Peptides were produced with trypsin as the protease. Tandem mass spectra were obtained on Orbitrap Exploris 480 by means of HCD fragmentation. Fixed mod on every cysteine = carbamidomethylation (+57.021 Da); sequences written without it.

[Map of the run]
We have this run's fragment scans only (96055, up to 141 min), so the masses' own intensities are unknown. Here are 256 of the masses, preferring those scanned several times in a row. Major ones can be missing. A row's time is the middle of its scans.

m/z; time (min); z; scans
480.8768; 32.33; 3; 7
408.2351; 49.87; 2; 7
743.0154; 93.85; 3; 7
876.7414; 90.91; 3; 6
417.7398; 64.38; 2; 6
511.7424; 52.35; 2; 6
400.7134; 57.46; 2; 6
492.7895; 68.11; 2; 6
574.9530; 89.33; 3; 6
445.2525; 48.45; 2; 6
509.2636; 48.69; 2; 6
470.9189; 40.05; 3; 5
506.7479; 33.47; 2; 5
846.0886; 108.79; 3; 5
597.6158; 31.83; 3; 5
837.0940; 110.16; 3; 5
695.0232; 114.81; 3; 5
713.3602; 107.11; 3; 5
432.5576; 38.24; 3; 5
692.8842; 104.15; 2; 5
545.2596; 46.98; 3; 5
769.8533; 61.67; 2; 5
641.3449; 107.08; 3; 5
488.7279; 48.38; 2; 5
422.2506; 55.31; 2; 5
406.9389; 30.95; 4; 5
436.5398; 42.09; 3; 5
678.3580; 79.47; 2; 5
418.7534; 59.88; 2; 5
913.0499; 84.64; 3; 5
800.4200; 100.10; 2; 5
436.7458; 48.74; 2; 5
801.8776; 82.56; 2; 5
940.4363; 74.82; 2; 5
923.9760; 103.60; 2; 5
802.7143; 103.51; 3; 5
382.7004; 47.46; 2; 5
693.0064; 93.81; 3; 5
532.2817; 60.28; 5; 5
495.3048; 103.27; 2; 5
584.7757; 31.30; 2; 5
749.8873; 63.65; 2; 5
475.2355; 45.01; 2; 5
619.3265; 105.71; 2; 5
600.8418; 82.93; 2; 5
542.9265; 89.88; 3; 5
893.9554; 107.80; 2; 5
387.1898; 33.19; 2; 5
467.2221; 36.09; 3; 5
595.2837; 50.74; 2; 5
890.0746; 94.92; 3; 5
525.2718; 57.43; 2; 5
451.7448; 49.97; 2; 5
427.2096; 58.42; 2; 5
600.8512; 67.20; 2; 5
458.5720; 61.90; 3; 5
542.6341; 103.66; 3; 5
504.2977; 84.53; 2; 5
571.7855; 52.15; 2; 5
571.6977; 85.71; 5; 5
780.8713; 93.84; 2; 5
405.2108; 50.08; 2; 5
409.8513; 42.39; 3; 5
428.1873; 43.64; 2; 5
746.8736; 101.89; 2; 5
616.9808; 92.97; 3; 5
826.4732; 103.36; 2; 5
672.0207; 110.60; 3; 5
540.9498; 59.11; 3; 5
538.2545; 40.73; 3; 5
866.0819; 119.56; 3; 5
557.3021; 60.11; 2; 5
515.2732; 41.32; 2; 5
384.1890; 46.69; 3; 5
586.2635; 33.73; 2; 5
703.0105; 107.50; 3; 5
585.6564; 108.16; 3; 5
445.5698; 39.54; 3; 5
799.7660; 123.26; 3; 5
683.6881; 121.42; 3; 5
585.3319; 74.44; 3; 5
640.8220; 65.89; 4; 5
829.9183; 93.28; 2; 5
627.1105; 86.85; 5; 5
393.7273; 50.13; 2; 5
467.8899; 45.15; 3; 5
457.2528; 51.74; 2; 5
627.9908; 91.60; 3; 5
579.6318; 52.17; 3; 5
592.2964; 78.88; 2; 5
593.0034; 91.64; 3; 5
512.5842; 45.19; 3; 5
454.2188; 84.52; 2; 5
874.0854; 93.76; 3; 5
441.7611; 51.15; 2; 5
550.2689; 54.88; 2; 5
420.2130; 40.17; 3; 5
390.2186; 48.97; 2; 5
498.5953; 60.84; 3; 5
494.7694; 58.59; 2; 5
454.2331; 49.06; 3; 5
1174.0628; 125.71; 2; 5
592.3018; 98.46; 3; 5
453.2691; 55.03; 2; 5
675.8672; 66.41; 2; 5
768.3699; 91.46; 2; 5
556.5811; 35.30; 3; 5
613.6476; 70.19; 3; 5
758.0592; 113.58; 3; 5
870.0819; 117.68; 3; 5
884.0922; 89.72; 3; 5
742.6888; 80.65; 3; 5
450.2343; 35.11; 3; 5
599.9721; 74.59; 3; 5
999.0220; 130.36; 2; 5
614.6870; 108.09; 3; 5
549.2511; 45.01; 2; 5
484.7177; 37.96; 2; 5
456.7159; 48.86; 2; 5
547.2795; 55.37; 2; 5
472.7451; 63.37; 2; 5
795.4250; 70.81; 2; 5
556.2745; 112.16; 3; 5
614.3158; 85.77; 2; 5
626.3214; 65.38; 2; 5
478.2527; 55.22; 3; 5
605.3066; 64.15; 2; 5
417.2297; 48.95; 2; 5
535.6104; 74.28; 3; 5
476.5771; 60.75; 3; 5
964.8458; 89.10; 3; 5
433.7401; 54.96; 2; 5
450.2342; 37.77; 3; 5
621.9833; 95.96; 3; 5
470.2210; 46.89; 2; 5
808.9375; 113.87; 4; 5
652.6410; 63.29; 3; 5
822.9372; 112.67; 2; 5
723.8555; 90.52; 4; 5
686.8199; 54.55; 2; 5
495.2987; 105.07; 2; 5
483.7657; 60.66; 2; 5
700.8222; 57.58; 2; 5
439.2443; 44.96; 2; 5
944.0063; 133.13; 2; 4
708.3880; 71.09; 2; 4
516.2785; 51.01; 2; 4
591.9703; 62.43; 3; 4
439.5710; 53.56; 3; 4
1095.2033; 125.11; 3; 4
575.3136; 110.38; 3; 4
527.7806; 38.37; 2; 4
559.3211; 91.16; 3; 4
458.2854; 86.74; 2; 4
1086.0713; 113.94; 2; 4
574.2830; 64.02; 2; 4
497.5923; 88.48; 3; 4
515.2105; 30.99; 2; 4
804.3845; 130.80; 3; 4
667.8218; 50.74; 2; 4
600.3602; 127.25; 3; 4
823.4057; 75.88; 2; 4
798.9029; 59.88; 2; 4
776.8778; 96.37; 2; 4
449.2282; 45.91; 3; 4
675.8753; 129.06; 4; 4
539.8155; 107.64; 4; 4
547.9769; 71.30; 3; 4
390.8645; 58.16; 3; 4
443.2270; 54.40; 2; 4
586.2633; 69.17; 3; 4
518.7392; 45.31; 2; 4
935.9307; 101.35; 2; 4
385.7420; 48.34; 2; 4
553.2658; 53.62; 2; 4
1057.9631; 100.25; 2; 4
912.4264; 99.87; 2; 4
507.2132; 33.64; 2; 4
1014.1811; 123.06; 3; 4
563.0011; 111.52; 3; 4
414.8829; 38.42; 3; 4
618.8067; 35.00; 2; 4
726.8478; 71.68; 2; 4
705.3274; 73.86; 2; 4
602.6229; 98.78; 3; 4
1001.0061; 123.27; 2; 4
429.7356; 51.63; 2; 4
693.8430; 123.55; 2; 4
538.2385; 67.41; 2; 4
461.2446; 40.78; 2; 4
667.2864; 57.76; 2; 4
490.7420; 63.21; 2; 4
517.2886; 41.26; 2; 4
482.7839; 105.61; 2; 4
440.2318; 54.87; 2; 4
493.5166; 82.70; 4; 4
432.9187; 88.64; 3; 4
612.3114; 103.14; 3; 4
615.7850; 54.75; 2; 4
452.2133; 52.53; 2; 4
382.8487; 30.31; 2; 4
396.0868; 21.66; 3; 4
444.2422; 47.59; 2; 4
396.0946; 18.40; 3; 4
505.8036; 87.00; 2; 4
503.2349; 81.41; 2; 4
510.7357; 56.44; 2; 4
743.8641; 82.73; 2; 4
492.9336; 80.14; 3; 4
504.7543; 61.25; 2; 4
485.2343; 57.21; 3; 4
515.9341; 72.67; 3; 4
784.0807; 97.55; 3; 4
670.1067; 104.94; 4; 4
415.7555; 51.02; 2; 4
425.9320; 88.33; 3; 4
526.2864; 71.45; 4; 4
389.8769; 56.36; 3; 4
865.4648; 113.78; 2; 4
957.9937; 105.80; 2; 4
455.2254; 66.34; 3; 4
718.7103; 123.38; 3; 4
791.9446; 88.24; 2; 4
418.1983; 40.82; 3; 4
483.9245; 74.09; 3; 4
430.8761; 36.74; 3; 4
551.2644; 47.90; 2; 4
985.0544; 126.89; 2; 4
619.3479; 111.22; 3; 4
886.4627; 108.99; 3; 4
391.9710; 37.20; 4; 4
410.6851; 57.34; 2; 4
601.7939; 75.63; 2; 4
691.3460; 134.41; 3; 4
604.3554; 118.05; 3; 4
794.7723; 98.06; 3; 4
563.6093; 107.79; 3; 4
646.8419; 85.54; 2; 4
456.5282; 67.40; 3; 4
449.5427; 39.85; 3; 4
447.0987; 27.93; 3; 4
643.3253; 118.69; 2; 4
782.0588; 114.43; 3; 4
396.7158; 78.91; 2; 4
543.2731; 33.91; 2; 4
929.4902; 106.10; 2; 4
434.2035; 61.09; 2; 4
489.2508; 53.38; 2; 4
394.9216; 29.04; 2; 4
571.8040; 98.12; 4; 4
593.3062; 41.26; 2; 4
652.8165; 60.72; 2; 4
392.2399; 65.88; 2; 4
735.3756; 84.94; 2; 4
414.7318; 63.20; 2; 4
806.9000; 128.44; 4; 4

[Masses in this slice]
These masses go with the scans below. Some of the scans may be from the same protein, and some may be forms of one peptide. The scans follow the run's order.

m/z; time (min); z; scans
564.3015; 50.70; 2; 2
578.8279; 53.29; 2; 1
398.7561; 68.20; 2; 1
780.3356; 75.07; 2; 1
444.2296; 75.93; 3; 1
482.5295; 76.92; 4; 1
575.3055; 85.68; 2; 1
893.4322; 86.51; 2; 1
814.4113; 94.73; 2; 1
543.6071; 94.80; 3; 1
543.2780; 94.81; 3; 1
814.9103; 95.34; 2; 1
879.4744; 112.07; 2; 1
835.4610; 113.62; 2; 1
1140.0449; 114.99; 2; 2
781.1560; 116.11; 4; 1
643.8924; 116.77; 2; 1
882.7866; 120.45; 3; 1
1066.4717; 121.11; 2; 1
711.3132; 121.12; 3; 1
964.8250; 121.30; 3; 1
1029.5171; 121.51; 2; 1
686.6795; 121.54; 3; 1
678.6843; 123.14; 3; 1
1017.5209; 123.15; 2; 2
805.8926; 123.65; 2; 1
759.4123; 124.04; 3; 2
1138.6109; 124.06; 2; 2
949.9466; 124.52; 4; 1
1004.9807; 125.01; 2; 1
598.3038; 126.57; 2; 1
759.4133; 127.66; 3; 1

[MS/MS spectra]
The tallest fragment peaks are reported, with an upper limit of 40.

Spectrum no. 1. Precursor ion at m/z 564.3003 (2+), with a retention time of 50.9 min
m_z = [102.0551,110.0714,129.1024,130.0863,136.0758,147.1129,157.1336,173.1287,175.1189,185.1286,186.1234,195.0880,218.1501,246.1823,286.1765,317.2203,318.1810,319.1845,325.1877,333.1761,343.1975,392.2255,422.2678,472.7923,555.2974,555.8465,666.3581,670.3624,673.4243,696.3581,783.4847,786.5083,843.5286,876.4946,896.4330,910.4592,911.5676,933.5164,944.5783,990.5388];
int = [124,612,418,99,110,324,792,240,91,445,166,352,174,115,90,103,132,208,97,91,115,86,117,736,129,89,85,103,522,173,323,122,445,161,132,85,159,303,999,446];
Top hit: HGGPITIGYGR
Confidence: very high, 99%
Ion assignments: 110.0714 [imm. H]; 136.0758 [imm. Y]; 175.1189 [y1]; 195.0880 [b2]; 325.1877 [int GGPI]; 555.2974 [prec-H2O 2+]; 666.3581 [y6]; 876.4946 [y8]; 933.5164 [y9]; 990.5388 [y10]

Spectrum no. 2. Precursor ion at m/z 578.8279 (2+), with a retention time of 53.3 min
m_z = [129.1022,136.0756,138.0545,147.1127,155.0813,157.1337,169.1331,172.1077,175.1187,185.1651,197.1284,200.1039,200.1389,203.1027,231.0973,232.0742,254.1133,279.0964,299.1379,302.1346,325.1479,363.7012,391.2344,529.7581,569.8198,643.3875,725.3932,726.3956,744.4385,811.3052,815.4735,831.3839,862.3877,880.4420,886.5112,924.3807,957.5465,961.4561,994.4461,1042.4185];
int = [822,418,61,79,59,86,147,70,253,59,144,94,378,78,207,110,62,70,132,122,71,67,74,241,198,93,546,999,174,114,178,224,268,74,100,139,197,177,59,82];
Top hit: QAAAATLQNIR
Confidence: very high, 99%
Ion assignments: 172.1077 [a2]; 175.1187 [y1]; 200.1039 [b2]; 254.1133 [b3-NH3]; 325.1479 [b4-NH3]; 569.8198 [prec-H2O 2+]; 643.3875 [y5]; 744.4385 [y6]; 815.4735 [y7]; 886.5112 [y8]; 957.5465 [y9]

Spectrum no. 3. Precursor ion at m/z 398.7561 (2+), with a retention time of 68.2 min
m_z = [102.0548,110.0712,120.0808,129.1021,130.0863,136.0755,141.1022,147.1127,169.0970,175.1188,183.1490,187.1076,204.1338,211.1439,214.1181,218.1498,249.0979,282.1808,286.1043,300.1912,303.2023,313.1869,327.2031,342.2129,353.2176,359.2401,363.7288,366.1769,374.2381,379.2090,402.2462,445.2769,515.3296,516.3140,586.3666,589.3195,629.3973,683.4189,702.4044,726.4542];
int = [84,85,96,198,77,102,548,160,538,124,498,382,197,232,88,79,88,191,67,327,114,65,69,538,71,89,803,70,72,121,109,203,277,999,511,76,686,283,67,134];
Top hit: LPALLNR
Confidence: high, 85%
Ion assignments: 175.1188 [y1]; 183.1490 [a2]; 211.1439 [b2]; 282.1808 [b3]; 342.2129 [y6 2+]; 402.2462 [y3]; 515.3296 [y4]; 586.3666 [y5]; 683.4189 [y6]

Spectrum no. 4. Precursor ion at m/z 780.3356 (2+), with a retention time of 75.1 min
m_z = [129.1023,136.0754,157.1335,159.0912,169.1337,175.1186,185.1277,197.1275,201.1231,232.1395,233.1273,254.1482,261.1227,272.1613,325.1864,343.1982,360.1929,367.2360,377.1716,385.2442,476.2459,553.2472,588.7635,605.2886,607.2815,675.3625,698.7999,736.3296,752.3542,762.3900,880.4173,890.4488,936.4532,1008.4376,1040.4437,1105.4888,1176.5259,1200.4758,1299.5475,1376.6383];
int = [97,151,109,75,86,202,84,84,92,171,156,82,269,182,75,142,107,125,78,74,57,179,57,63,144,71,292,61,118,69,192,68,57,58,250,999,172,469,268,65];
Top hit: YPVCCGAFEVSDR
Confidence: very high, 99%
Ion assignments: 136.0754 [imm. Y]; 169.1337 [int PV-CO]; 175.1186 [y1]; 197.1275 [int PV]; 233.1273 [a2]; 261.1227 [b2]; 360.1929 [b3]; 377.1716 [y3]; 476.2459 [y4]; 605.2886 [y5]; 698.7999 [y12 2+]; 752.3542 [y6]; 880.4173 [y8]; 1040.4437 [y9]; 1200.4758 [y10]; 1299.5475 [y11]

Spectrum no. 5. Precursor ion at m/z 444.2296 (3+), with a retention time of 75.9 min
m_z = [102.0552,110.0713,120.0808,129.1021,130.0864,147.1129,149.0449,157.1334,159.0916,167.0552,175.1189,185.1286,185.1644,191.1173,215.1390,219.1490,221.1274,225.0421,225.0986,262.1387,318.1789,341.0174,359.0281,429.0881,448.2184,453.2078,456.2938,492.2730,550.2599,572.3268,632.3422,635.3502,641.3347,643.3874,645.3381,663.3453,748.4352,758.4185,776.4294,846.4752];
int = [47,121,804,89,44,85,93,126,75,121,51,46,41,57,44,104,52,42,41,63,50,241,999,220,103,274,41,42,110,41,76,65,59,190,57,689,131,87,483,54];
Top hit: FAEHTLAIWDK
Confidence: very high, 99%
Ion assignments: 102.0552 [imm. E]; 110.0713 [imm. H]; 120.0808 [imm. F]; 129.1021 [y1-H2O]; 130.0864 [y1-NH3]; 147.1129 [y1]; 159.0916 [imm. W]; 191.1173 [a2]; 262.1387 [y2]; 448.2184 [y3]; 492.2730 [y8 2+]; 632.3422 [y5]; 846.4752 [y7]

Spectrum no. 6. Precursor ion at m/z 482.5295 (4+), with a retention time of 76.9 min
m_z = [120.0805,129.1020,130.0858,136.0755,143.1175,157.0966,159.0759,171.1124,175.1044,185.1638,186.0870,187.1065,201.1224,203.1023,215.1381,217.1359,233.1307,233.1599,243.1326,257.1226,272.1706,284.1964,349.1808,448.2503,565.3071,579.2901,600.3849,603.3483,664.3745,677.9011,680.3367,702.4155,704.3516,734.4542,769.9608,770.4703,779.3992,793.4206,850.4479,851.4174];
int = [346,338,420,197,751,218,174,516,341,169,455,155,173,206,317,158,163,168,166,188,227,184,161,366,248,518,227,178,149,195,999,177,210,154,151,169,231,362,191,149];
Top hit: TTGQALLEGKDVLSLKPR isolated at M+1
Confidence: moderate, 75%
Ion assignments: 175.1044 [a2]; 203.1023 [b2]; 272.1706 [y2]; 600.3849 [y5]; 677.9011 [y12 2+]; 734.4542 [y13 2+]; 769.9608 [y14 2+]

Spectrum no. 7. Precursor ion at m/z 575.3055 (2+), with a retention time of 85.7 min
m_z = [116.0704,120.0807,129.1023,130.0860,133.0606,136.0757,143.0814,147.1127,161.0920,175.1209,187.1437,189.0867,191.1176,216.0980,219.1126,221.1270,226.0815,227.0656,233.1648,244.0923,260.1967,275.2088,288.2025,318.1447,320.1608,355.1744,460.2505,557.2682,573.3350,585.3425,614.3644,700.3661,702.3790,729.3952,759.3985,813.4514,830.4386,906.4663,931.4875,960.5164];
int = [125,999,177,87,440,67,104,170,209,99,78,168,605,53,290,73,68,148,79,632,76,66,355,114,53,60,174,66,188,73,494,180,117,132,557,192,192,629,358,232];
Top hit: AFTTDPAWLK
Confidence: high, 90%
Ion assignments: 120.0807 [imm. F]; 129.1023 [y1-H2O]; 130.0860 [y1-NH3]; 147.1127 [y1]; 191.1176 [a2]; 219.1126 [b2]; 260.1967 [y2]; 320.1608 [b3]; 355.1744 [int PAW]; 614.3644 [y5]; 729.3952 [y6]; 830.4386 [y7]; 931.4875 [y8]
Likely interfering peptide: DQFGEIGDLR [z=2] - 244.0923 [b2]; 288.2025 [y2]; 460.2505 [y4]; 573.3350 [y5]; 702.3790 [y6]; 759.3985 [y7]; 906.4663 [y8]

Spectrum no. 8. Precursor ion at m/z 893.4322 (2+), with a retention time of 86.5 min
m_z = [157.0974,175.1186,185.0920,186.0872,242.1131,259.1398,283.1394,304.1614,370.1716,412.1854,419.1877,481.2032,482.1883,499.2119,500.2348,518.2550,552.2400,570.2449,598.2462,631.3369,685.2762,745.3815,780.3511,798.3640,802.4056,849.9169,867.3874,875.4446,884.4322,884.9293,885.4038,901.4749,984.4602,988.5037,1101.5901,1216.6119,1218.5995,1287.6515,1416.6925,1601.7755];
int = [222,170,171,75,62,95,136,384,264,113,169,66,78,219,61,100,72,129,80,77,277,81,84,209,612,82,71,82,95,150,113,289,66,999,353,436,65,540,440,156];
Top hit: SPGQEADISVGNLVDER
Confidence: very high, 99%
Ion assignments: 157.0974 [a2]; 175.1186 [y1]; 185.0920 [b2]; 186.0872 [int GQ]; 242.1131 [b3]; 283.1394 [int PGQ]; 304.1614 [y2]; 370.1716 [b4]; 419.1877 [y3]; 481.2032 [b5-H2O]; 482.1883 [b5-NH3]; 499.2119 [b5]; 518.2550 [y4]; 552.2400 [b6-H2O]; 570.2449 [b6]; 598.2462 [int PGQEAD]; 631.3369 [y5]; 685.2762 [b7]; 745.3815 [y6]; 780.3511 [b8-H2O]; 798.3640 [b8]; 802.4056 [y7]; 849.9169 [y16 2+]; 867.3874 [b9-H2O]; 884.4322 [prec-H2O 2+]; 884.9293 [prec-H2O 2+ iso1]; 901.4749 [y8]; 984.4602 [b10]; 988.5037 [y9]; 1101.5901 [y10]; 1216.6119 [y11]; 1287.6515 [y12]; 1416.6925 [y13]; 1601.7755 [y15]

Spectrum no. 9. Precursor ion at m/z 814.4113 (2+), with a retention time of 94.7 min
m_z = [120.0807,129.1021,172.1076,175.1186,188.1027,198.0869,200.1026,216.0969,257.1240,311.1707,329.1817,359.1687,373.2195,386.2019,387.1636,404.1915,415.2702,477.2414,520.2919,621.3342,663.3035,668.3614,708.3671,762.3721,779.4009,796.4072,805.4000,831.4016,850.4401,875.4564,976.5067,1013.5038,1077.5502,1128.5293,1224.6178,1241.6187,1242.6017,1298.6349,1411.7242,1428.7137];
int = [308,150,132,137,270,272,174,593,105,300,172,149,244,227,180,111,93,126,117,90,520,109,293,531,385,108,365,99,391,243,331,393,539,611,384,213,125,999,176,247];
Top hit: QAGFFTTIVGESSQR
Confidence: very high, 99%
Ion assignments: 120.0807 [imm. F]; 172.1076 [a2]; 175.1186 [y1]; 200.1026 [b2]; 257.1240 [b3]; 387.1636 [b4-NH3]; 404.1915 [b4]; 477.2414 [y4]; 663.3035 [y6]; 762.3721 [y7]; 805.4000 [prec-H2O 2+]; 875.4564 [y8]; 976.5067 [y9]; 1077.5502 [y10]; 1224.6178 [y11]; 1428.7137 [y13]
Likely interfering peptide: NTIGLDYAASTFPTR [z=2] - 216.0969 [b2]; 329.1817 [b3]; 373.2195 [y3]; 386.2019 [b4]; 621.3342 [y5]; 708.3671 [y6]; 779.4009 [y7]; 850.4401 [y8]; 1013.5038 [y9]; 1128.5293 [y10]; 1241.6187 [y11]; 1298.6349 [y12]; 1411.7242 [y13]

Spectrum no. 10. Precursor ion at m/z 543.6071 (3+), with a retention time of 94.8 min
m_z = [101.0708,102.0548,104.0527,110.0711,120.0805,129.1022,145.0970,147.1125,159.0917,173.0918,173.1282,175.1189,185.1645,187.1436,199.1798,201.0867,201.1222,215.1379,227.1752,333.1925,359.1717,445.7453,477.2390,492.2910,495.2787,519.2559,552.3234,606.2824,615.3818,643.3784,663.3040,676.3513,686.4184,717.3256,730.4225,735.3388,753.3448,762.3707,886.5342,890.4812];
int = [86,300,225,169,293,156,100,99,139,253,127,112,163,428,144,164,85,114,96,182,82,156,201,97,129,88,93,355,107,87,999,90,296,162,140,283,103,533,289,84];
Top hit: QAGFFTTIVGESSQR isolated at M+1
Confidence: high, 90%
Ion assignments: 101.0708 [a1]; 102.0548 [imm. E]; 120.0805 [imm. F]; 175.1189 [y1]; 477.2390 [y4]; 606.2824 [y5]; 663.3040 [y6]; 735.3388 [b7-H2O]; 762.3707 [y7]

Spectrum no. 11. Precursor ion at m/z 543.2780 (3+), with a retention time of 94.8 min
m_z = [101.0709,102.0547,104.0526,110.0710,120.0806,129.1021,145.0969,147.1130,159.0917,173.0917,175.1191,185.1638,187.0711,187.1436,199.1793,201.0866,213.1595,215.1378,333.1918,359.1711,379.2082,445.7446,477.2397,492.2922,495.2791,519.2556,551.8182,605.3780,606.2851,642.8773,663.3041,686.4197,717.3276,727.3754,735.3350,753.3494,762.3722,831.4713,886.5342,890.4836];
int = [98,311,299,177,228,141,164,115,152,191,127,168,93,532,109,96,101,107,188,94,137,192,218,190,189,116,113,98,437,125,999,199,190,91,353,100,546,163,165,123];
The same neutral mass as scan 9, in a different charge state and at about the same time. Shared peaks include that scan's y1, y4, y6 and y7.
Top hit: QAGFFTTIVGESSQR
Confidence: high, 90%
Ion assignments: 101.0709 [a1]; 102.0547 [imm. E]; 120.0806 [imm. F]; 175.1191 [y1]; 477.2397 [y4]; 606.2851 [y5]; 663.3041 [y6]; 735.3350 [b7-H2O]; 753.3494 [b7]; 762.3722 [y7]
Likely interfering peptide: ATGEAHLDPEILFGR [z=3] - 173.0917 [b2]; 379.2082 [y3]; 492.2922 [y4]; 605.3780 [y5]; 831.4713 [y7]

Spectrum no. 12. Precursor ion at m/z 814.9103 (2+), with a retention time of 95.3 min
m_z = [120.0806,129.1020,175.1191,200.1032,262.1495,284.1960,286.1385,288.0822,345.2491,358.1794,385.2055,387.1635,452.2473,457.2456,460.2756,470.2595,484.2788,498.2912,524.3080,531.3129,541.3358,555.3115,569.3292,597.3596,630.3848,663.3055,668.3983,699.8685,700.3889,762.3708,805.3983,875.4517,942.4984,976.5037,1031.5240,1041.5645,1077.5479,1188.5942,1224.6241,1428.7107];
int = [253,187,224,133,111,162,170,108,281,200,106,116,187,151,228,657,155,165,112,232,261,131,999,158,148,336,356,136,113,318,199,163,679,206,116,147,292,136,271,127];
Top hit: QAGFFTTIVGESSQR isolated at M+1
Confidence: very high, 99%
Ion assignments: 120.0806 [imm. F]; 175.1191 [y1]; 200.1032 [b2]; 286.1385 [int VGE]; 387.1635 [b4-NH3]; 663.3055 [y6]; 762.3708 [y7]; 805.3983 [prec-H2O 2+]; 875.4517 [y8]; 976.5037 [y9]; 1077.5479 [y10]; 1224.6241 [y11]; 1428.7107 [y13]

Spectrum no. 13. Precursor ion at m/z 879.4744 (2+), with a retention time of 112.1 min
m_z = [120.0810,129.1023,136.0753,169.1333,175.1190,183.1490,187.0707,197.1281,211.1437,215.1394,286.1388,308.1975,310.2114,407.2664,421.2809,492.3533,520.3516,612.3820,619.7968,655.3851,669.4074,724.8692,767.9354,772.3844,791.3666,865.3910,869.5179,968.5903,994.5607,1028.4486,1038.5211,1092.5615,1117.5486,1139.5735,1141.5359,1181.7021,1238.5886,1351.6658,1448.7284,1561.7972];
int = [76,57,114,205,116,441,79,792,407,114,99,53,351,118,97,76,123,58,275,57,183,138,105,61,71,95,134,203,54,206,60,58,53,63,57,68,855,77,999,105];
Top hit: VPIPLPLYTTEETER
Confidence: very high, 99%
Ion assignments: 136.0753 [imm. Y]; 169.1333 [a2]; 175.1190 [y1]; 183.1490 [int PI-CO]; 197.1281 [b2]; 211.1437 [int PI]; 308.1975 [int PIP]; 310.2114 [b3]; 407.2664 [b4]; 421.2809 [int PIPL]; 492.3533 [a5]; 520.3516 [b5]; 619.7968 [y10 2+]; 724.8692 [y12 2+]; 865.3910 [y7]; 1028.4486 [y8]; 1141.5359 [y9]; 1238.5886 [y10]; 1351.6658 [y11]; 1448.7284 [y12]; 1561.7972 [y13]

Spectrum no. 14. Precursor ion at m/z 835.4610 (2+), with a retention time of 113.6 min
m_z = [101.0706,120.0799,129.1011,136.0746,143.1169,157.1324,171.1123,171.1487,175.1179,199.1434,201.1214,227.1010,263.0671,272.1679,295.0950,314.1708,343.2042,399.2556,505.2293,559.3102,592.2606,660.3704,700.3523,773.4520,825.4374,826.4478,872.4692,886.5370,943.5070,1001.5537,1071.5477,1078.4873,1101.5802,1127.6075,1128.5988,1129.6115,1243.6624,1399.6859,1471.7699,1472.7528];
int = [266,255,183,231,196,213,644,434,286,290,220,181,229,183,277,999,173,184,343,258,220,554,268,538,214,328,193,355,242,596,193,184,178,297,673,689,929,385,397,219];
Top hit: VVDINQDLLTGDVLR
Confidence: very high, 99%
Ion assignments: 101.0706 [imm. Q]; 171.1487 [a2]; 175.1179 [y1]; 199.1434 [b2]; 314.1708 [b3]; 559.3102 [y5]; 660.3704 [y6]; 773.4520 [y7]; 826.4478 [prec-H2O 2+]; 886.5370 [y8]; 1001.5537 [y9]; 1129.6115 [y10]; 1243.6624 [y11]; 1471.7699 [y13]

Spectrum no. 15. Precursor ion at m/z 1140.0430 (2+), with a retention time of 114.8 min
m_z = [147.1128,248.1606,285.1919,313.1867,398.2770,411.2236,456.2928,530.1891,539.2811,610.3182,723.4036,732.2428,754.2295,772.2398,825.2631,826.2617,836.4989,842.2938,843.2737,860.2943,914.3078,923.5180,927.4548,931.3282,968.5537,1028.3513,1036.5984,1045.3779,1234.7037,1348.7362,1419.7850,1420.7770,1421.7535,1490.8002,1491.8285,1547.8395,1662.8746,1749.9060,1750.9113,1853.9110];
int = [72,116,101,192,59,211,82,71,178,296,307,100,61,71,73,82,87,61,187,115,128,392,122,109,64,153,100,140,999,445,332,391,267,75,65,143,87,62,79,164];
Top hit: unidentified

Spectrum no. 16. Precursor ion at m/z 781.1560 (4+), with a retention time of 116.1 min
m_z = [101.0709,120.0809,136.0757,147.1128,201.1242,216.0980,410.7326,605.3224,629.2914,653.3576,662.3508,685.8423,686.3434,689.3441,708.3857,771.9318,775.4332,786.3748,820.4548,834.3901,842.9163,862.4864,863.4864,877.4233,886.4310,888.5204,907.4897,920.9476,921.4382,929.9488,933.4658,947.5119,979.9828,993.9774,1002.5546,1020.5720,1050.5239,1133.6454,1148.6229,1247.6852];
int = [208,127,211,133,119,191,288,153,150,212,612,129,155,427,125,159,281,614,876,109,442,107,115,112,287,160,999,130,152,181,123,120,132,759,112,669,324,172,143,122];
Top hit: ARDESERDGQILSNISSQLLSPTAFSAVK isolated at M+2
Confidence: high, 90%
Ion assignments: 101.0709 [imm. Q]; 120.0809 [imm. F]; 147.1128 [y1]; 201.1242 [int LS]; 216.0980 [int SQ]; 410.7326 [y8 2+]; 629.2914 [b11 2+]; 685.8423 [b12 2+]; 686.3434 [b12 2+ iso1]; 786.3748 [b14 2+]; 820.4548 [y8]; 842.9163 [b15 2+]; 877.4233 [b16-H2O 2+]; 886.4310 [b16 2+]; 907.4897 [y9]; 920.9476 [b17-H2O 2+]; 921.4382 [b17-NH3 2+]; 929.9488 [b17 2+]; 993.9774 [b18 2+]; 1002.5546 [y10-H2O]; 1020.5720 [y10]; 1050.5239 [b19 2+]

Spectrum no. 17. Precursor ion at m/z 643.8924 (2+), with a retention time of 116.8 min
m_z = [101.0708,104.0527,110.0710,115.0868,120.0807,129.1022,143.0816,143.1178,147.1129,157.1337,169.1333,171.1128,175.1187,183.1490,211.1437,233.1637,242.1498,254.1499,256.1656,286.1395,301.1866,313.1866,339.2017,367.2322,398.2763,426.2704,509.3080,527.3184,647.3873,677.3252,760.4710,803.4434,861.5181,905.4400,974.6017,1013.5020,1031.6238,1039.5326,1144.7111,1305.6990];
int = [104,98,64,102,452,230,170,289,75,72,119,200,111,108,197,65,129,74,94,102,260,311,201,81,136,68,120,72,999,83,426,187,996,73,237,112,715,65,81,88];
Top hit: AALGLTLPLYVR
Confidence: very high, 99%
Ion assignments: 115.0868 [a2]; 143.0816 [b2]; 175.1187 [y1]; 183.1490 [int LP-CO]; 211.1437 [int LP]; 242.1498 [int ALG]; 256.1656 [b3]; 313.1866 [b4]; 398.2763 [a5]; 426.2704 [b5]; 509.3080 [b6-H2O]; 527.3184 [b6]; 647.3873 [y5]; 760.4710 [y6]; 861.5181 [y7]; 974.6017 [y8]; 1031.6238 [y9]; 1144.7111 [y10]
Likely interfering peptide: AVDVKPGNTMPLQFIPVGSIIHNVEMKPGK [z=5] - 147.1129 [y1]; 171.1128 [b2]; 286.1395 [b3]; 301.1866 [y3]; 1013.5020 [b10]; 1039.5326 [y9]

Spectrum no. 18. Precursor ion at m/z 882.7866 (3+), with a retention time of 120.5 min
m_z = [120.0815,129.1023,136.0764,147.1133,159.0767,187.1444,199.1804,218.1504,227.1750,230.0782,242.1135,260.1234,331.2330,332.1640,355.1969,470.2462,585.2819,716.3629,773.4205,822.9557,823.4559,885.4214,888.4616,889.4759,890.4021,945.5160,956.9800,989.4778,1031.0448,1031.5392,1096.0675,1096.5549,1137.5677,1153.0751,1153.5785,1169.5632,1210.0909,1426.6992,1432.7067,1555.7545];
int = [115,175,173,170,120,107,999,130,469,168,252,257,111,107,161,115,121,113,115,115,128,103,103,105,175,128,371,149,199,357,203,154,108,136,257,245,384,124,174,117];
Top hit: SATLFDVPFIEGSLGGGINSVDGHTR
Confidence: high, 90%
Ion assignments: 120.0815 [imm. F]; 159.0767 [b2]; 242.1135 [b3-H2O]; 260.1234 [b3]; 355.1969 [b4-H2O]; 470.2462 [y4]; 585.2819 [y5]; 716.3629 [b7-H2O]; 885.4214 [y8]; 956.9800 [y19 2+]; 1137.5677 [y22 2+]; 1169.5632 [y12]; 1426.6992 [y15]; 1555.7545 [y16]

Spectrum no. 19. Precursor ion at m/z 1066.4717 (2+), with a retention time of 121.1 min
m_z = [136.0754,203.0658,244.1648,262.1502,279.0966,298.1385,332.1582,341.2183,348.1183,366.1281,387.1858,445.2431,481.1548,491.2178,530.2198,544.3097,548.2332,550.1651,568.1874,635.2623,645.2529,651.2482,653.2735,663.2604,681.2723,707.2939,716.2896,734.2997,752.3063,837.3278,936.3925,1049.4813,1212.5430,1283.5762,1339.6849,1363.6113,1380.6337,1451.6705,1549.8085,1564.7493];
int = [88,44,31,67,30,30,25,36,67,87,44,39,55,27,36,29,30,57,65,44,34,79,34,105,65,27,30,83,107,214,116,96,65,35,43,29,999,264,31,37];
Top hit: DSYDSLAPAYLVWCNDSR
Confidence: very high, 99%
Ion assignments: 136.0754 [imm. Y]; 203.0658 [b2]; 262.1502 [y2]; 279.0966 [int YD]; 332.1582 [int PAY]; 348.1183 [b3-H2O]; 366.1281 [b3]; 387.1858 [int DSLA]; 445.2431 [int PAYL]; 481.1548 [b4]; 491.2178 [y4]; 544.3097 [int PAYLV]; 568.1874 [b5]; 651.2482 [y5]; 653.2735 [a6]; 663.2604 [b6-H2O]; 681.2723 [b6]; 734.2997 [b7-H2O]; 752.3063 [b7]; 837.3278 [y6]; 936.3925 [y7]; 1049.4813 [y8]; 1212.5430 [y9]; 1283.5762 [y10]; 1363.6113 [y11-NH3]; 1380.6337 [y11]; 1451.6705 [y12]; 1564.7493 [y13]

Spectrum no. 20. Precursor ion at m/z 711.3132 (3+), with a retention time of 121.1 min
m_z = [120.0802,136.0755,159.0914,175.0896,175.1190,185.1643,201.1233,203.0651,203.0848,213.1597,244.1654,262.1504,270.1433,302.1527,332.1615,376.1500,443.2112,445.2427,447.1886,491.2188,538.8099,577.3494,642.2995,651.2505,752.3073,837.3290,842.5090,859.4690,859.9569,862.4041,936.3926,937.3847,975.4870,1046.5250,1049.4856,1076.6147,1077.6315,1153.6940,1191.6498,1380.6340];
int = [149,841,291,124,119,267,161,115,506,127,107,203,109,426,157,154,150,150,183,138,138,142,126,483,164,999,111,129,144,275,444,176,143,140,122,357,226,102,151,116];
Same neutral mass as scan 19, at another charge and at about the same time. Shared peaks include scan 19's b7, y2, y4, y5, y6, y7, y8 and y11.
Top hit: DSYDSLAPAYLVWCNDSR
Confidence: high, 90%
Ion assignments: 136.0755 [imm. Y]; 159.0914 [imm. W]; 175.1190 [y1]; 185.1643 [int LV-CO]; 201.1233 [int SL]; 203.0651 [b2]; 213.1597 [int LV]; 262.1504 [y2]; 332.1615 [int PAY]; 445.2427 [int PAYL]; 491.2188 [y4]; 642.2995 [y10 2+]; 651.2505 [y5]; 752.3073 [b7]; 837.3290 [y6]; 936.3926 [y7]; 1049.4856 [y8]; 1380.6340 [y11]

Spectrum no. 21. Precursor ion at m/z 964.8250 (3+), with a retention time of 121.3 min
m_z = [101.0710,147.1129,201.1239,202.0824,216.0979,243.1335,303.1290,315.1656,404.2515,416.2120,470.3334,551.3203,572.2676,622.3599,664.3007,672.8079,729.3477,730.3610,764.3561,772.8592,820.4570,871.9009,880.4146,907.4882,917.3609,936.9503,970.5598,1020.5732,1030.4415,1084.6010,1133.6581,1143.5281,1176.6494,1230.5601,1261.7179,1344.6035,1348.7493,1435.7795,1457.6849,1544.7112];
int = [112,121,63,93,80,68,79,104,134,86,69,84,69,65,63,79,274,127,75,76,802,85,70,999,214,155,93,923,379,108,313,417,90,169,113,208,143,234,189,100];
Top hit: DESERDGQILSNISSQLLSPTAFSAVK
Confidence: very high, 99%
Ion assignments: 101.0710 [imm. Q]; 147.1129 [y1]; 201.1239 [int LS]; 202.0824 [int SN]; 216.0979 [int SQ]; 303.1290 [int SSQ]; 315.1656 [int LSN]; 404.2515 [y4]; 416.2120 [int ISSQ]; 551.3203 [y5]; 572.2676 [b10 2+]; 622.3599 [y6]; 672.8079 [b12 2+]; 729.3477 [b13 2+]; 764.3561 [b14-NH3 2+]; 772.8592 [b14 2+]; 820.4570 [y8]; 871.9009 [b16-NH3 2+]; 880.4146 [b16 2+]; 907.4882 [y9]; 917.3609 [b8]; 936.9503 [b17 2+]; 1020.5732 [y10]; 1030.4415 [b9]; 1133.6581 [y11]; 1143.5281 [b10]; 1230.5601 [b11]; 1261.7179 [y12]; 1344.6035 [b12]; 1348.7493 [y13]; 1435.7795 [y14]; 1457.6849 [b13]; 1544.7112 [b14]

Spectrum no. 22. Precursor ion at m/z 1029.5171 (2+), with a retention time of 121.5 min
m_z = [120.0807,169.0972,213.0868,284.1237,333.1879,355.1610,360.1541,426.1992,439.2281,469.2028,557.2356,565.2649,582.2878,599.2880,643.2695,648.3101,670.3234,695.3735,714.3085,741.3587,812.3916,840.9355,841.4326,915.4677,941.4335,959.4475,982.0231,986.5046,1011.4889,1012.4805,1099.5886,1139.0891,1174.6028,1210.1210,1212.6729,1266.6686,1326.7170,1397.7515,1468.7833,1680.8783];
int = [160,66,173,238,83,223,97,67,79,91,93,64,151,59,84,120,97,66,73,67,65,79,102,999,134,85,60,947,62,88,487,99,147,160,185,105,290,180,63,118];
Top hit: ETFPDAANLIAPGIWEGTR
Confidence: very high, 99%
Ion assignments: 120.0807 [imm. F]; 213.0868 [b2-H2O]; 284.1237 [int PDA]; 333.1879 [y3]; 360.1541 [b3-H2O]; 469.2028 [int PDAAN]; 582.2878 [int PDAANL]; 643.2695 [b6-H2O]; 648.3101 [y5]; 714.3085 [b7-H2O]; 840.9355 [y16 2+]; 841.4326 [y16 2+ iso1]; 915.4677 [y8]; 941.4335 [b9-H2O]; 959.4475 [b9]; 986.5046 [y9]; 1099.5886 [y10]; 1212.6729 [y11]; 1326.7170 [y12]; 1397.7515 [y13]; 1468.7833 [y14]; 1680.8783 [y16]
Likely interfering peptide: APADAMLAAAQDGGLAFADAGRQDFILGNIK [z=3] - 169.0972 [b2]; 355.1610 [b4]; 426.1992 [b5]; 557.2356 [b6]; 670.3234 [b7]; 741.3587 [b8]; 812.3916 [b9]; 1011.4889 [b11]

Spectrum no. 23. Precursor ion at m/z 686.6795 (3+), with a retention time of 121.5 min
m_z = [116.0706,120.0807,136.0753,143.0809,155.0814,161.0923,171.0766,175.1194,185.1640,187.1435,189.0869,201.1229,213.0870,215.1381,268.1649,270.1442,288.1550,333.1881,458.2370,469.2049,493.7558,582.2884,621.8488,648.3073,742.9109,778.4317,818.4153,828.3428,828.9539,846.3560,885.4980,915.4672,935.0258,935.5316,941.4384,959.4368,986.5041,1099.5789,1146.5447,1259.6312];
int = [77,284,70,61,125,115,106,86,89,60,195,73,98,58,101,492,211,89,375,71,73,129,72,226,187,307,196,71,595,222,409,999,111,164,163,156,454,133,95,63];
Same neutral mass as scan 22, in a different charge state and at about the same time. Shared peaks include that scan's b9, y3, y5, y8, y9 and y10.
Top hit: ETFPDAANLIAPGIWEGTR
Confidence: high, 90%
Ion assignments: 120.0807 [imm. F]; 143.0809 [int AA]; 155.0814 [int PG]; 175.1194 [y1]; 213.0870 [b2-H2O]; 268.1649 [int PGI]; 333.1881 [y3]; 458.2370 [y8 2+]; 469.2049 [int PDAAN]; 493.7558 [y9 2+]; 582.2884 [int PDAANL]; 648.3073 [y5]; 818.4153 [y7]; 846.3560 [b8]; 915.4672 [y8]; 941.4384 [b9-H2O]; 959.4368 [b9]; 986.5041 [y9]; 1099.5789 [y10]

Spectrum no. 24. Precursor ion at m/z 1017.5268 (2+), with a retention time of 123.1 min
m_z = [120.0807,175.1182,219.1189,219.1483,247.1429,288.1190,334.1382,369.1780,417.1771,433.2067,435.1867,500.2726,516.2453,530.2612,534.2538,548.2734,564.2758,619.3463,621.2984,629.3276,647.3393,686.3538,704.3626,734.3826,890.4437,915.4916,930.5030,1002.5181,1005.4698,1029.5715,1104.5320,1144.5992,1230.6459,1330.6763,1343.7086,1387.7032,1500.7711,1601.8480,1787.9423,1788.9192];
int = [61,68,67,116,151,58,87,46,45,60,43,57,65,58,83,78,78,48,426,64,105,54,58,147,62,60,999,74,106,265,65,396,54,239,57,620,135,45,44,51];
Top hit: VFADTLGWDVPVIGPYER
Confidence: high, 90%
Ion assignments: 120.0807 [imm. F]; 175.1182 [y1]; 219.1483 [a2]; 247.1429 [b2]; 288.1190 [int ADT]; 334.1382 [int FAD]; 433.2067 [b4]; 435.1867 [int FADT]; 516.2453 [b5-H2O]; 534.2538 [b5]; 564.2758 [y4]; 619.3463 [a6]; 621.2984 [y5]; 629.3276 [b6-H2O]; 647.3393 [b6]; 686.3538 [b7-H2O]; 704.3626 [b7]; 734.3826 [y6]; 890.4437 [b8]; 930.5030 [y8]; 1005.4698 [b9]; 1029.5715 [y9]; 1104.5320 [b10]; 1144.5992 [y10]; 1330.6763 [y11]; 1387.7032 [y12]; 1500.7711 [y13]; 1601.8480 [y14]

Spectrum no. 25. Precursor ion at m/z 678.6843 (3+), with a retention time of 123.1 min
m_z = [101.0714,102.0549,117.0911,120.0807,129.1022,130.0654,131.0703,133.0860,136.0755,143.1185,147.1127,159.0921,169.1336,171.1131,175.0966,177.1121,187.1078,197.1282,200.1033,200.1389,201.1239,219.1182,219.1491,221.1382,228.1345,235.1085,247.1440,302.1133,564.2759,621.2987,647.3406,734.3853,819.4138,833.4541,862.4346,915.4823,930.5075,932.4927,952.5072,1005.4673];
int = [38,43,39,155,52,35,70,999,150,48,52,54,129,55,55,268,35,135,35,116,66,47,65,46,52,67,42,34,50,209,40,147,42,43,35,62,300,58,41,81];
Same neutral mass as scan 24, at another charge and at about the same time. Recurring here: scan 24's b2, b6, b9, y4, y5, y6 and y8.
Top hit: VFADTLGWDVPVIGPYER
Confidence: high, 90%
Ion assignments: 102.0549 [imm. E]; 120.0807 [imm. F]; 136.0755 [imm. Y]; 159.0921 [imm. W]; 219.1491 [a2]; 247.1440 [b2]; 564.2759 [y4]; 621.2987 [y5]; 647.3406 [b6]; 734.3853 [y6]; 833.4541 [y7]; 930.5075 [y8]; 1005.4673 [b9]

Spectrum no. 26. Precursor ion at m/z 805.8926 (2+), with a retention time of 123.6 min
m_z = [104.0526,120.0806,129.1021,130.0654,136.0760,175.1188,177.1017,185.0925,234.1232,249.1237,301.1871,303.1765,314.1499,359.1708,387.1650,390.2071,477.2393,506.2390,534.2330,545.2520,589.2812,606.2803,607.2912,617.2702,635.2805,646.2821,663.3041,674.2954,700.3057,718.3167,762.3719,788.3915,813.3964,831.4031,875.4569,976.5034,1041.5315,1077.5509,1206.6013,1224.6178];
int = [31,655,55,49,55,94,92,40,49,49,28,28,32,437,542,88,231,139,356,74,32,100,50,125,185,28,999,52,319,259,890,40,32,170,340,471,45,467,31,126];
Compared with scan 9, the neutral mass is about 17.04 Da lighter. Recurring here: that scan's y1, y4, y6, y7, y8, y9, y10 and y11.
Top hit: [-17.0265]-QAGFFTTIVGESSQR
Confidence: very high, 99%
Ion assignments: 120.0806 [imm. F]; 175.1188 [y1]; 249.1237 [int FT]; 303.1765 [y2]; 359.1708 [a4]; 387.1650 [b4]; 390.2071 [y3]; 477.2393 [y4]; 506.2390 [a5]; 534.2330 [b5]; 606.2803 [y5]; 617.2702 [b6-H2O]; 635.2805 [b6]; 646.2821 [y6-NH3]; 663.3041 [y6]; 718.3167 [b7-H2O]; 762.3719 [y7]; 831.4031 [b8-H2O]; 875.4569 [y8]; 976.5034 [y9]; 1077.5509 [y10]; 1206.6013 [y11-H2O]; 1224.6178 [y11]

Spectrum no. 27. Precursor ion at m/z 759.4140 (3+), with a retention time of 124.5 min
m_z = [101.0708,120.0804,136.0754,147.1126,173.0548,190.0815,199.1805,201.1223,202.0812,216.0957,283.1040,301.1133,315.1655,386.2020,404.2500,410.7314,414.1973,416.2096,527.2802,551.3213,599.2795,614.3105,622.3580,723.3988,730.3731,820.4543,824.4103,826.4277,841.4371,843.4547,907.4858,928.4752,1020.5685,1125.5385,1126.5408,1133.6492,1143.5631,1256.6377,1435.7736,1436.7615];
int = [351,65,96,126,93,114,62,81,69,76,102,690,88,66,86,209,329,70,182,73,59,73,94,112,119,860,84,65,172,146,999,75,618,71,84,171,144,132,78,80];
Relative to scan 21, the neutral mass is about 616.23 Da lighter. Recurring here: that scan's y4, y5, y6, y8, y9, y10, y11 and y14. Shifted by that mass: scan 21's b9 to 414.1973 (b4 here), b13 to 841.4371 (b8 here), b14 to 928.4752 (b9 here).
Top hit: DGQILSNISSQLLSPTAFSAVK
Confidence: high, 90%
Ion assignments: 101.0708 [imm. Q]; 120.0804 [imm. F]; 147.1126 [y1]; 173.0548 [b2]; 201.1223 [int LS]; 202.0812 [int SN]; 216.0957 [int SQ]; 283.1040 [b3-H2O]; 301.1133 [b3]; 315.1655 [int LSN]; 386.2020 [a4]; 404.2500 [y4]; 410.7314 [y8 2+]; 414.1973 [b4]; 416.2096 [int ISSQ]; 527.2802 [b5]; 551.3213 [y5]; 614.3105 [b6]; 622.3580 [y6]; 723.3988 [y7]; 820.4543 [y8]; 824.4103 [b8-NH3]; 841.4371 [b8]; 907.4858 [y9]; 928.4752 [b9]; 1020.5685 [y10]; 1125.5385 [b11-H2O]; 1126.5408 [b11-NH3]; 1133.6492 [y11]; 1143.5631 [b11]; 1256.6377 [b12]; 1435.7736 [y14]

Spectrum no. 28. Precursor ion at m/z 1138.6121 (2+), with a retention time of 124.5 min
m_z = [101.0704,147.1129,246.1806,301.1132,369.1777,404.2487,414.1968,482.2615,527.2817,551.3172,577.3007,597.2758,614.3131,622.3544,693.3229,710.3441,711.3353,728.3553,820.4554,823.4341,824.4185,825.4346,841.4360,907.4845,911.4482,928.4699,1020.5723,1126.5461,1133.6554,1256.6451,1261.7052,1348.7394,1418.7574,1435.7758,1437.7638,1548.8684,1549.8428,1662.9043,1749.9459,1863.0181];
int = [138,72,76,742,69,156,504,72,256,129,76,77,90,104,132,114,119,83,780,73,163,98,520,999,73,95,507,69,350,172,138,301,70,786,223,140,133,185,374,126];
The same neutral mass as scan 27, in a different charge state and at about the same time. Shared peaks include that scan's y4, y5, y6, y8, y9, y10, y11 and y14.
Top hit: DGQILSNISSQLLSPTAFSAVK
Confidence: very high, 99%
Ion assignments: 101.0704 [imm. Q]; 147.1129 [y1]; 246.1806 [y2]; 301.1132 [b3]; 404.2487 [y4]; 414.1968 [b4]; 527.2817 [b5]; 551.3172 [y5]; 614.3131 [b6]; 622.3544 [y6]; 710.3441 [b7-H2O]; 711.3353 [b7-NH3]; 728.3553 [b7]; 820.4554 [y8]; 823.4341 [b8-H2O]; 824.4185 [b8-NH3]; 841.4360 [b8]; 907.4845 [y9]; 911.4482 [b9-NH3]; 928.4699 [b9]; 1020.5723 [y10]; 1133.6554 [y11]; 1256.6451 [b12]; 1261.7052 [y12]; 1348.7394 [y13]; 1418.7574 [y14-NH3]; 1435.7758 [y14]; 1548.8684 [y15]; 1662.9043 [y16]; 1749.9459 [y17]; 1863.0181 [y18]

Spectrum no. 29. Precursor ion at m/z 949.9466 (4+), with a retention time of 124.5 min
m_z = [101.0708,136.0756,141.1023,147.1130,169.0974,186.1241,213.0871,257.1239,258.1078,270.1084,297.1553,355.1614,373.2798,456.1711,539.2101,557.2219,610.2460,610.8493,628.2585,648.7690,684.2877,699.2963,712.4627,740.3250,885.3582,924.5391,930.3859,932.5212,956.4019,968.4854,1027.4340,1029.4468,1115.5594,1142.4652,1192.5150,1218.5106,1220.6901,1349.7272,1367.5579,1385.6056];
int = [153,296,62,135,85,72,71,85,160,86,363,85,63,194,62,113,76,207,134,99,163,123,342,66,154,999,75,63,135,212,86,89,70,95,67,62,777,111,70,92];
Top hit: no reliable match

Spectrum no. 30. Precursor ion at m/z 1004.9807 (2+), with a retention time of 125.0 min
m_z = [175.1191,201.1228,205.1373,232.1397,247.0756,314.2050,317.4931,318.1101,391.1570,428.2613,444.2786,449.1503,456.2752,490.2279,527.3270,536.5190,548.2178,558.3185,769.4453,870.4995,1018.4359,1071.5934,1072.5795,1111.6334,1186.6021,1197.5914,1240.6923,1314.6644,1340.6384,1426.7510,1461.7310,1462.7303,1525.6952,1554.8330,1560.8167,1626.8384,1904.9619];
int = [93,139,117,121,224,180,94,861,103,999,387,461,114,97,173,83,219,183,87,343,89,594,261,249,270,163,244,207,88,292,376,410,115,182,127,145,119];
Top hit: DMAMVFQDPMTALNPSLK
Confidence: very high, 99%
Ion assignments: 201.1228 [int SL]; 247.0756 [b2]; 318.1101 [b3]; 391.1570 [int FQD]; 444.2786 [y4]; 449.1503 [b4]; 490.2279 [int VFQD]; 548.2178 [b5]; 558.3185 [y5]; 1186.6021 [y11]; 1314.6644 [y12]; 1461.7310 [y13]; 1462.7303 [y13 iso1]

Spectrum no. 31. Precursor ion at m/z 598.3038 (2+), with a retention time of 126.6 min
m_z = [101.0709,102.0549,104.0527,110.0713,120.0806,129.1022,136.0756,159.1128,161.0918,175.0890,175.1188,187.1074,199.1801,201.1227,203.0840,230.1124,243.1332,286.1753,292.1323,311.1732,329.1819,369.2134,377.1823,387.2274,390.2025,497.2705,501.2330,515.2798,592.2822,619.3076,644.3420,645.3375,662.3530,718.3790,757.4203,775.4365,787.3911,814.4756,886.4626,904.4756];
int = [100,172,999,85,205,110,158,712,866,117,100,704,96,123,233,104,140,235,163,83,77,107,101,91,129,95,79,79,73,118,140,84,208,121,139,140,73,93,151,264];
Top hit: SVVTQFLEMAA
Confidence: very high, 99%
Ion assignments: 101.0709 [imm. Q]; 102.0549 [imm. E]; 104.0527 [imm. M]; 120.0806 [imm. F]; 159.1128 [a2]; 161.0918 [y2]; 175.0890 [int MA-CO]; 187.1074 [b2]; 201.1227 [int VT]; 203.0840 [int MA]; 230.1124 [int TQ]; 243.1332 [int LE]; 286.1753 [b3]; 292.1323 [y3]; 311.1732 [int VTQ-H2O]; 329.1819 [int VTQ]; 369.2134 [b4-H2O]; 377.1823 [int TQF]; 387.2274 [b4]; 390.2025 [int FLE]; 497.2705 [b5-H2O]; 515.2798 [b5]; 644.3420 [b6-H2O]; 662.3530 [b6]; 757.4203 [b7-H2O]; 775.4365 [b7]; 886.4626 [b8-H2O]; 904.4756 [b8]

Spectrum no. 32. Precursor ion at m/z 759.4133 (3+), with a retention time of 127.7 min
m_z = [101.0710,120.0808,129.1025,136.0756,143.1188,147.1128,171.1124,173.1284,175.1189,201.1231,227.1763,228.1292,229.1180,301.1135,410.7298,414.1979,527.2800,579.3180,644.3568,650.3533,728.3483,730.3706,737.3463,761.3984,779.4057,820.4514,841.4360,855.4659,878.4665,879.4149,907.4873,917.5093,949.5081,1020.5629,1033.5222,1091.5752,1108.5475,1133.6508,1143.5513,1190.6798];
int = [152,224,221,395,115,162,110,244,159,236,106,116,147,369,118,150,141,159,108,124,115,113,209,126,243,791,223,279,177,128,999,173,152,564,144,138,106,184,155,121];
The same precursor as scan 27, but 3 min later. The peaks in common include scan 27's b8, b11, y1, y8, y8 2+, y9, y10 and y11.
Top hit: DGQILSNISSQLLSPTAFSAVK
Confidence: high, 90%
Ion assignments: 101.0710 [imm. Q]; 120.0808 [imm. F]; 129.1025 [y1-H2O]; 143.1188 [int AV-CO]; 147.1128 [y1]; 171.1124 [int AV]; 173.1284 [int LS-CO]; 201.1231 [int LS]; 227.1763 [int IL]; 301.1135 [b3]; 410.7298 [y8 2+]; 414.1979 [b4]; 527.2800 [b5]; 728.3483 [b7]; 820.4514 [y8]; 841.4360 [b8]; 907.4873 [y9]; 1020.5629 [y10]; 1133.6508 [y11]; 1143.5513 [b11]
Likely interfering peptide: ADVTDGEEGAAAVAAAVEAFGSLR [z=3] - 175.1189 [y1]; 579.3180 [y5]; 779.4057 [y7]; 878.4665 [y8]; 949.5081 [y9]; 1091.5752 [y11]

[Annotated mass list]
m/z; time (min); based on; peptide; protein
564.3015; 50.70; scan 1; HGGPITIGYGR; Ethanolamine utilization protein (Q1MK54)
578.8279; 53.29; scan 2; QAAAATLQNIR; Conserved hypothetical TPR repeat receptor protein (Q1MEH4)
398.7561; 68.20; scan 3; LPALLNR; NIPSNAP domain-containing protein (Q1MK85)
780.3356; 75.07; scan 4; YPVCCGAFEVSDR; Acyl-homoserine-lactone synthase (A0A1B1C9S0)
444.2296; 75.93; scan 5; FAEHTLAIWDK; NIPSNAP domain-containing protein (Q1MK85)
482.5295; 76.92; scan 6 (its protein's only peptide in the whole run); TTGQALLEGKDVLSLKPR isolated at M+1 (uncertain); oppD, if the peptide is right (rests on one peptide)
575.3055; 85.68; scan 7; AFTTDPAWLK; NIPSNAP domain-containing protein (Q1MK85)
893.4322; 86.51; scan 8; SPGQEADISVGNLVDER; Ethanolamine utilization protein (Q1MK54)
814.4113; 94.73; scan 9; QAGFFTTIVGESSQR; NIPSNAP domain-containing protein (Q1MK85)
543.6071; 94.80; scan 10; QAGFFTTIVGESSQR isolated at M+1; NIPSNAP domain-containing protein (Q1MK85)
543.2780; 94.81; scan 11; QAGFFTTIVGESSQR; NIPSNAP domain-containing protein (Q1MK85)
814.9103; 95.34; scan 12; QAGFFTTIVGESSQR isolated at M+1; NIPSNAP domain-containing protein (Q1MK85)
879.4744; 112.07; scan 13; VPIPLPLYTTEETER; Conserved hypothetical TPR repeat receptor protein (Q1MEH4)
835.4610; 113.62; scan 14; VVDINQDLLTGDVLR; Conserved hypothetical TPR repeat receptor protein (Q1MEH4)
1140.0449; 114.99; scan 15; no label; -
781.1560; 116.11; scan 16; ARDESERDGQILSNISSQLLSPTAFSAVK isolated at M+2; NIPSNAP domain-containing protein (Q1MK85)
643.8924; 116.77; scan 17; AALGLTLPLYVR; Acyl-homoserine-lactone synthase (A0A1B1C9S0)
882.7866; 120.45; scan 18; SATLFDVPFIEGSLGGGINSVDGHTR; Conserved hypothetical TPR repeat receptor protein (Q1MEH4)
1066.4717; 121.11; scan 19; DSYDSLAPAYLVWCNDSR; Acyl-homoserine-lactone synthase (A0A1B1C9S0)
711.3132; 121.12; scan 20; DSYDSLAPAYLVWCNDSR; Acyl-homoserine-lactone synthase (A0A1B1C9S0)
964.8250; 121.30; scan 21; DESERDGQILSNISSQLLSPTAFSAVK; NIPSNAP domain-containing protein (Q1MK85)
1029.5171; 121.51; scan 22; ETFPDAANLIAPGIWEGTR; Acyl-homoserine-lactone synthase (A0A1B1C9S0)
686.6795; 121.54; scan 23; ETFPDAANLIAPGIWEGTR; Acyl-homoserine-lactone synthase (A0A1B1C9S0)
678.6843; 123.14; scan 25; VFADTLGWDVPVIGPYER; Acyl-homoserine-lactone synthase (A0A1B1C9S0)
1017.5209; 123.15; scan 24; VFADTLGWDVPVIGPYER; Acyl-homoserine-lactone synthase (A0A1B1C9S0)
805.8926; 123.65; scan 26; [-17.0265]-QAGFFTTIVGESSQR; NIPSNAP domain-containing protein (Q1MK85)
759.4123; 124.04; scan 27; DGQILSNISSQLLSPTAFSAVK; NIPSNAP domain-containing protein (Q1MK85)
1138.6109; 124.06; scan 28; DGQILSNISSQLLSPTAFSAVK; NIPSNAP domain-containing protein (Q1MK85)
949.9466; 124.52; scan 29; no label; -
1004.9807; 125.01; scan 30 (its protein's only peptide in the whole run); DMAMVFQDPMTALNPSLK; oppD (rests on one peptide)
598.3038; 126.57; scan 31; SVVTQFLEMAA; Acyl-homoserine-lactone synthase (A0A1B1C9S0)
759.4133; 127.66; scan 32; DGQILSNISSQLLSPTAFSAVK; NIPSNAP domain-containing protein (Q1MK85)

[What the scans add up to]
- Scans 1 and 8: 2 peptides of Ethanolamine utilization protein (RL1159, Q1MK54, Rhizobium johnstonii). These scans cover residues 31-58 of its 131 residues.
- Scans 2, 13, 14 and 18: 4 peptides of Conserved hypothetical TPR repeat receptor protein (RL3165, Q1MEH4, Rhizobium johnstonii). These scans cover residues 60-74, 260-270, 715-740 and 832-846 of its 1238 residues.
- Scans 3, 5, 7, 9, 10, 11, 12, 16, 21, 26, 27, 28 and 32: 7 peptides of NIPSNAP domain-containing protein (RL1124, Q1MK85, Rhizobium johnstonii). These scans cover residues 15-32, 37-51 and 70-108 of its 108 residues.
- Scans 4, 17, 19, 20, 22, 23, 24, 25 and 31: 6 peptides of Acyl-homoserine-lactone synthase (BA011_12740, A0A1B1C9S0, Rhizobium leguminosarum). These scans cover residues 27-62, 86-104, 175-187, 194-205 and 211-221 of its 221 residues.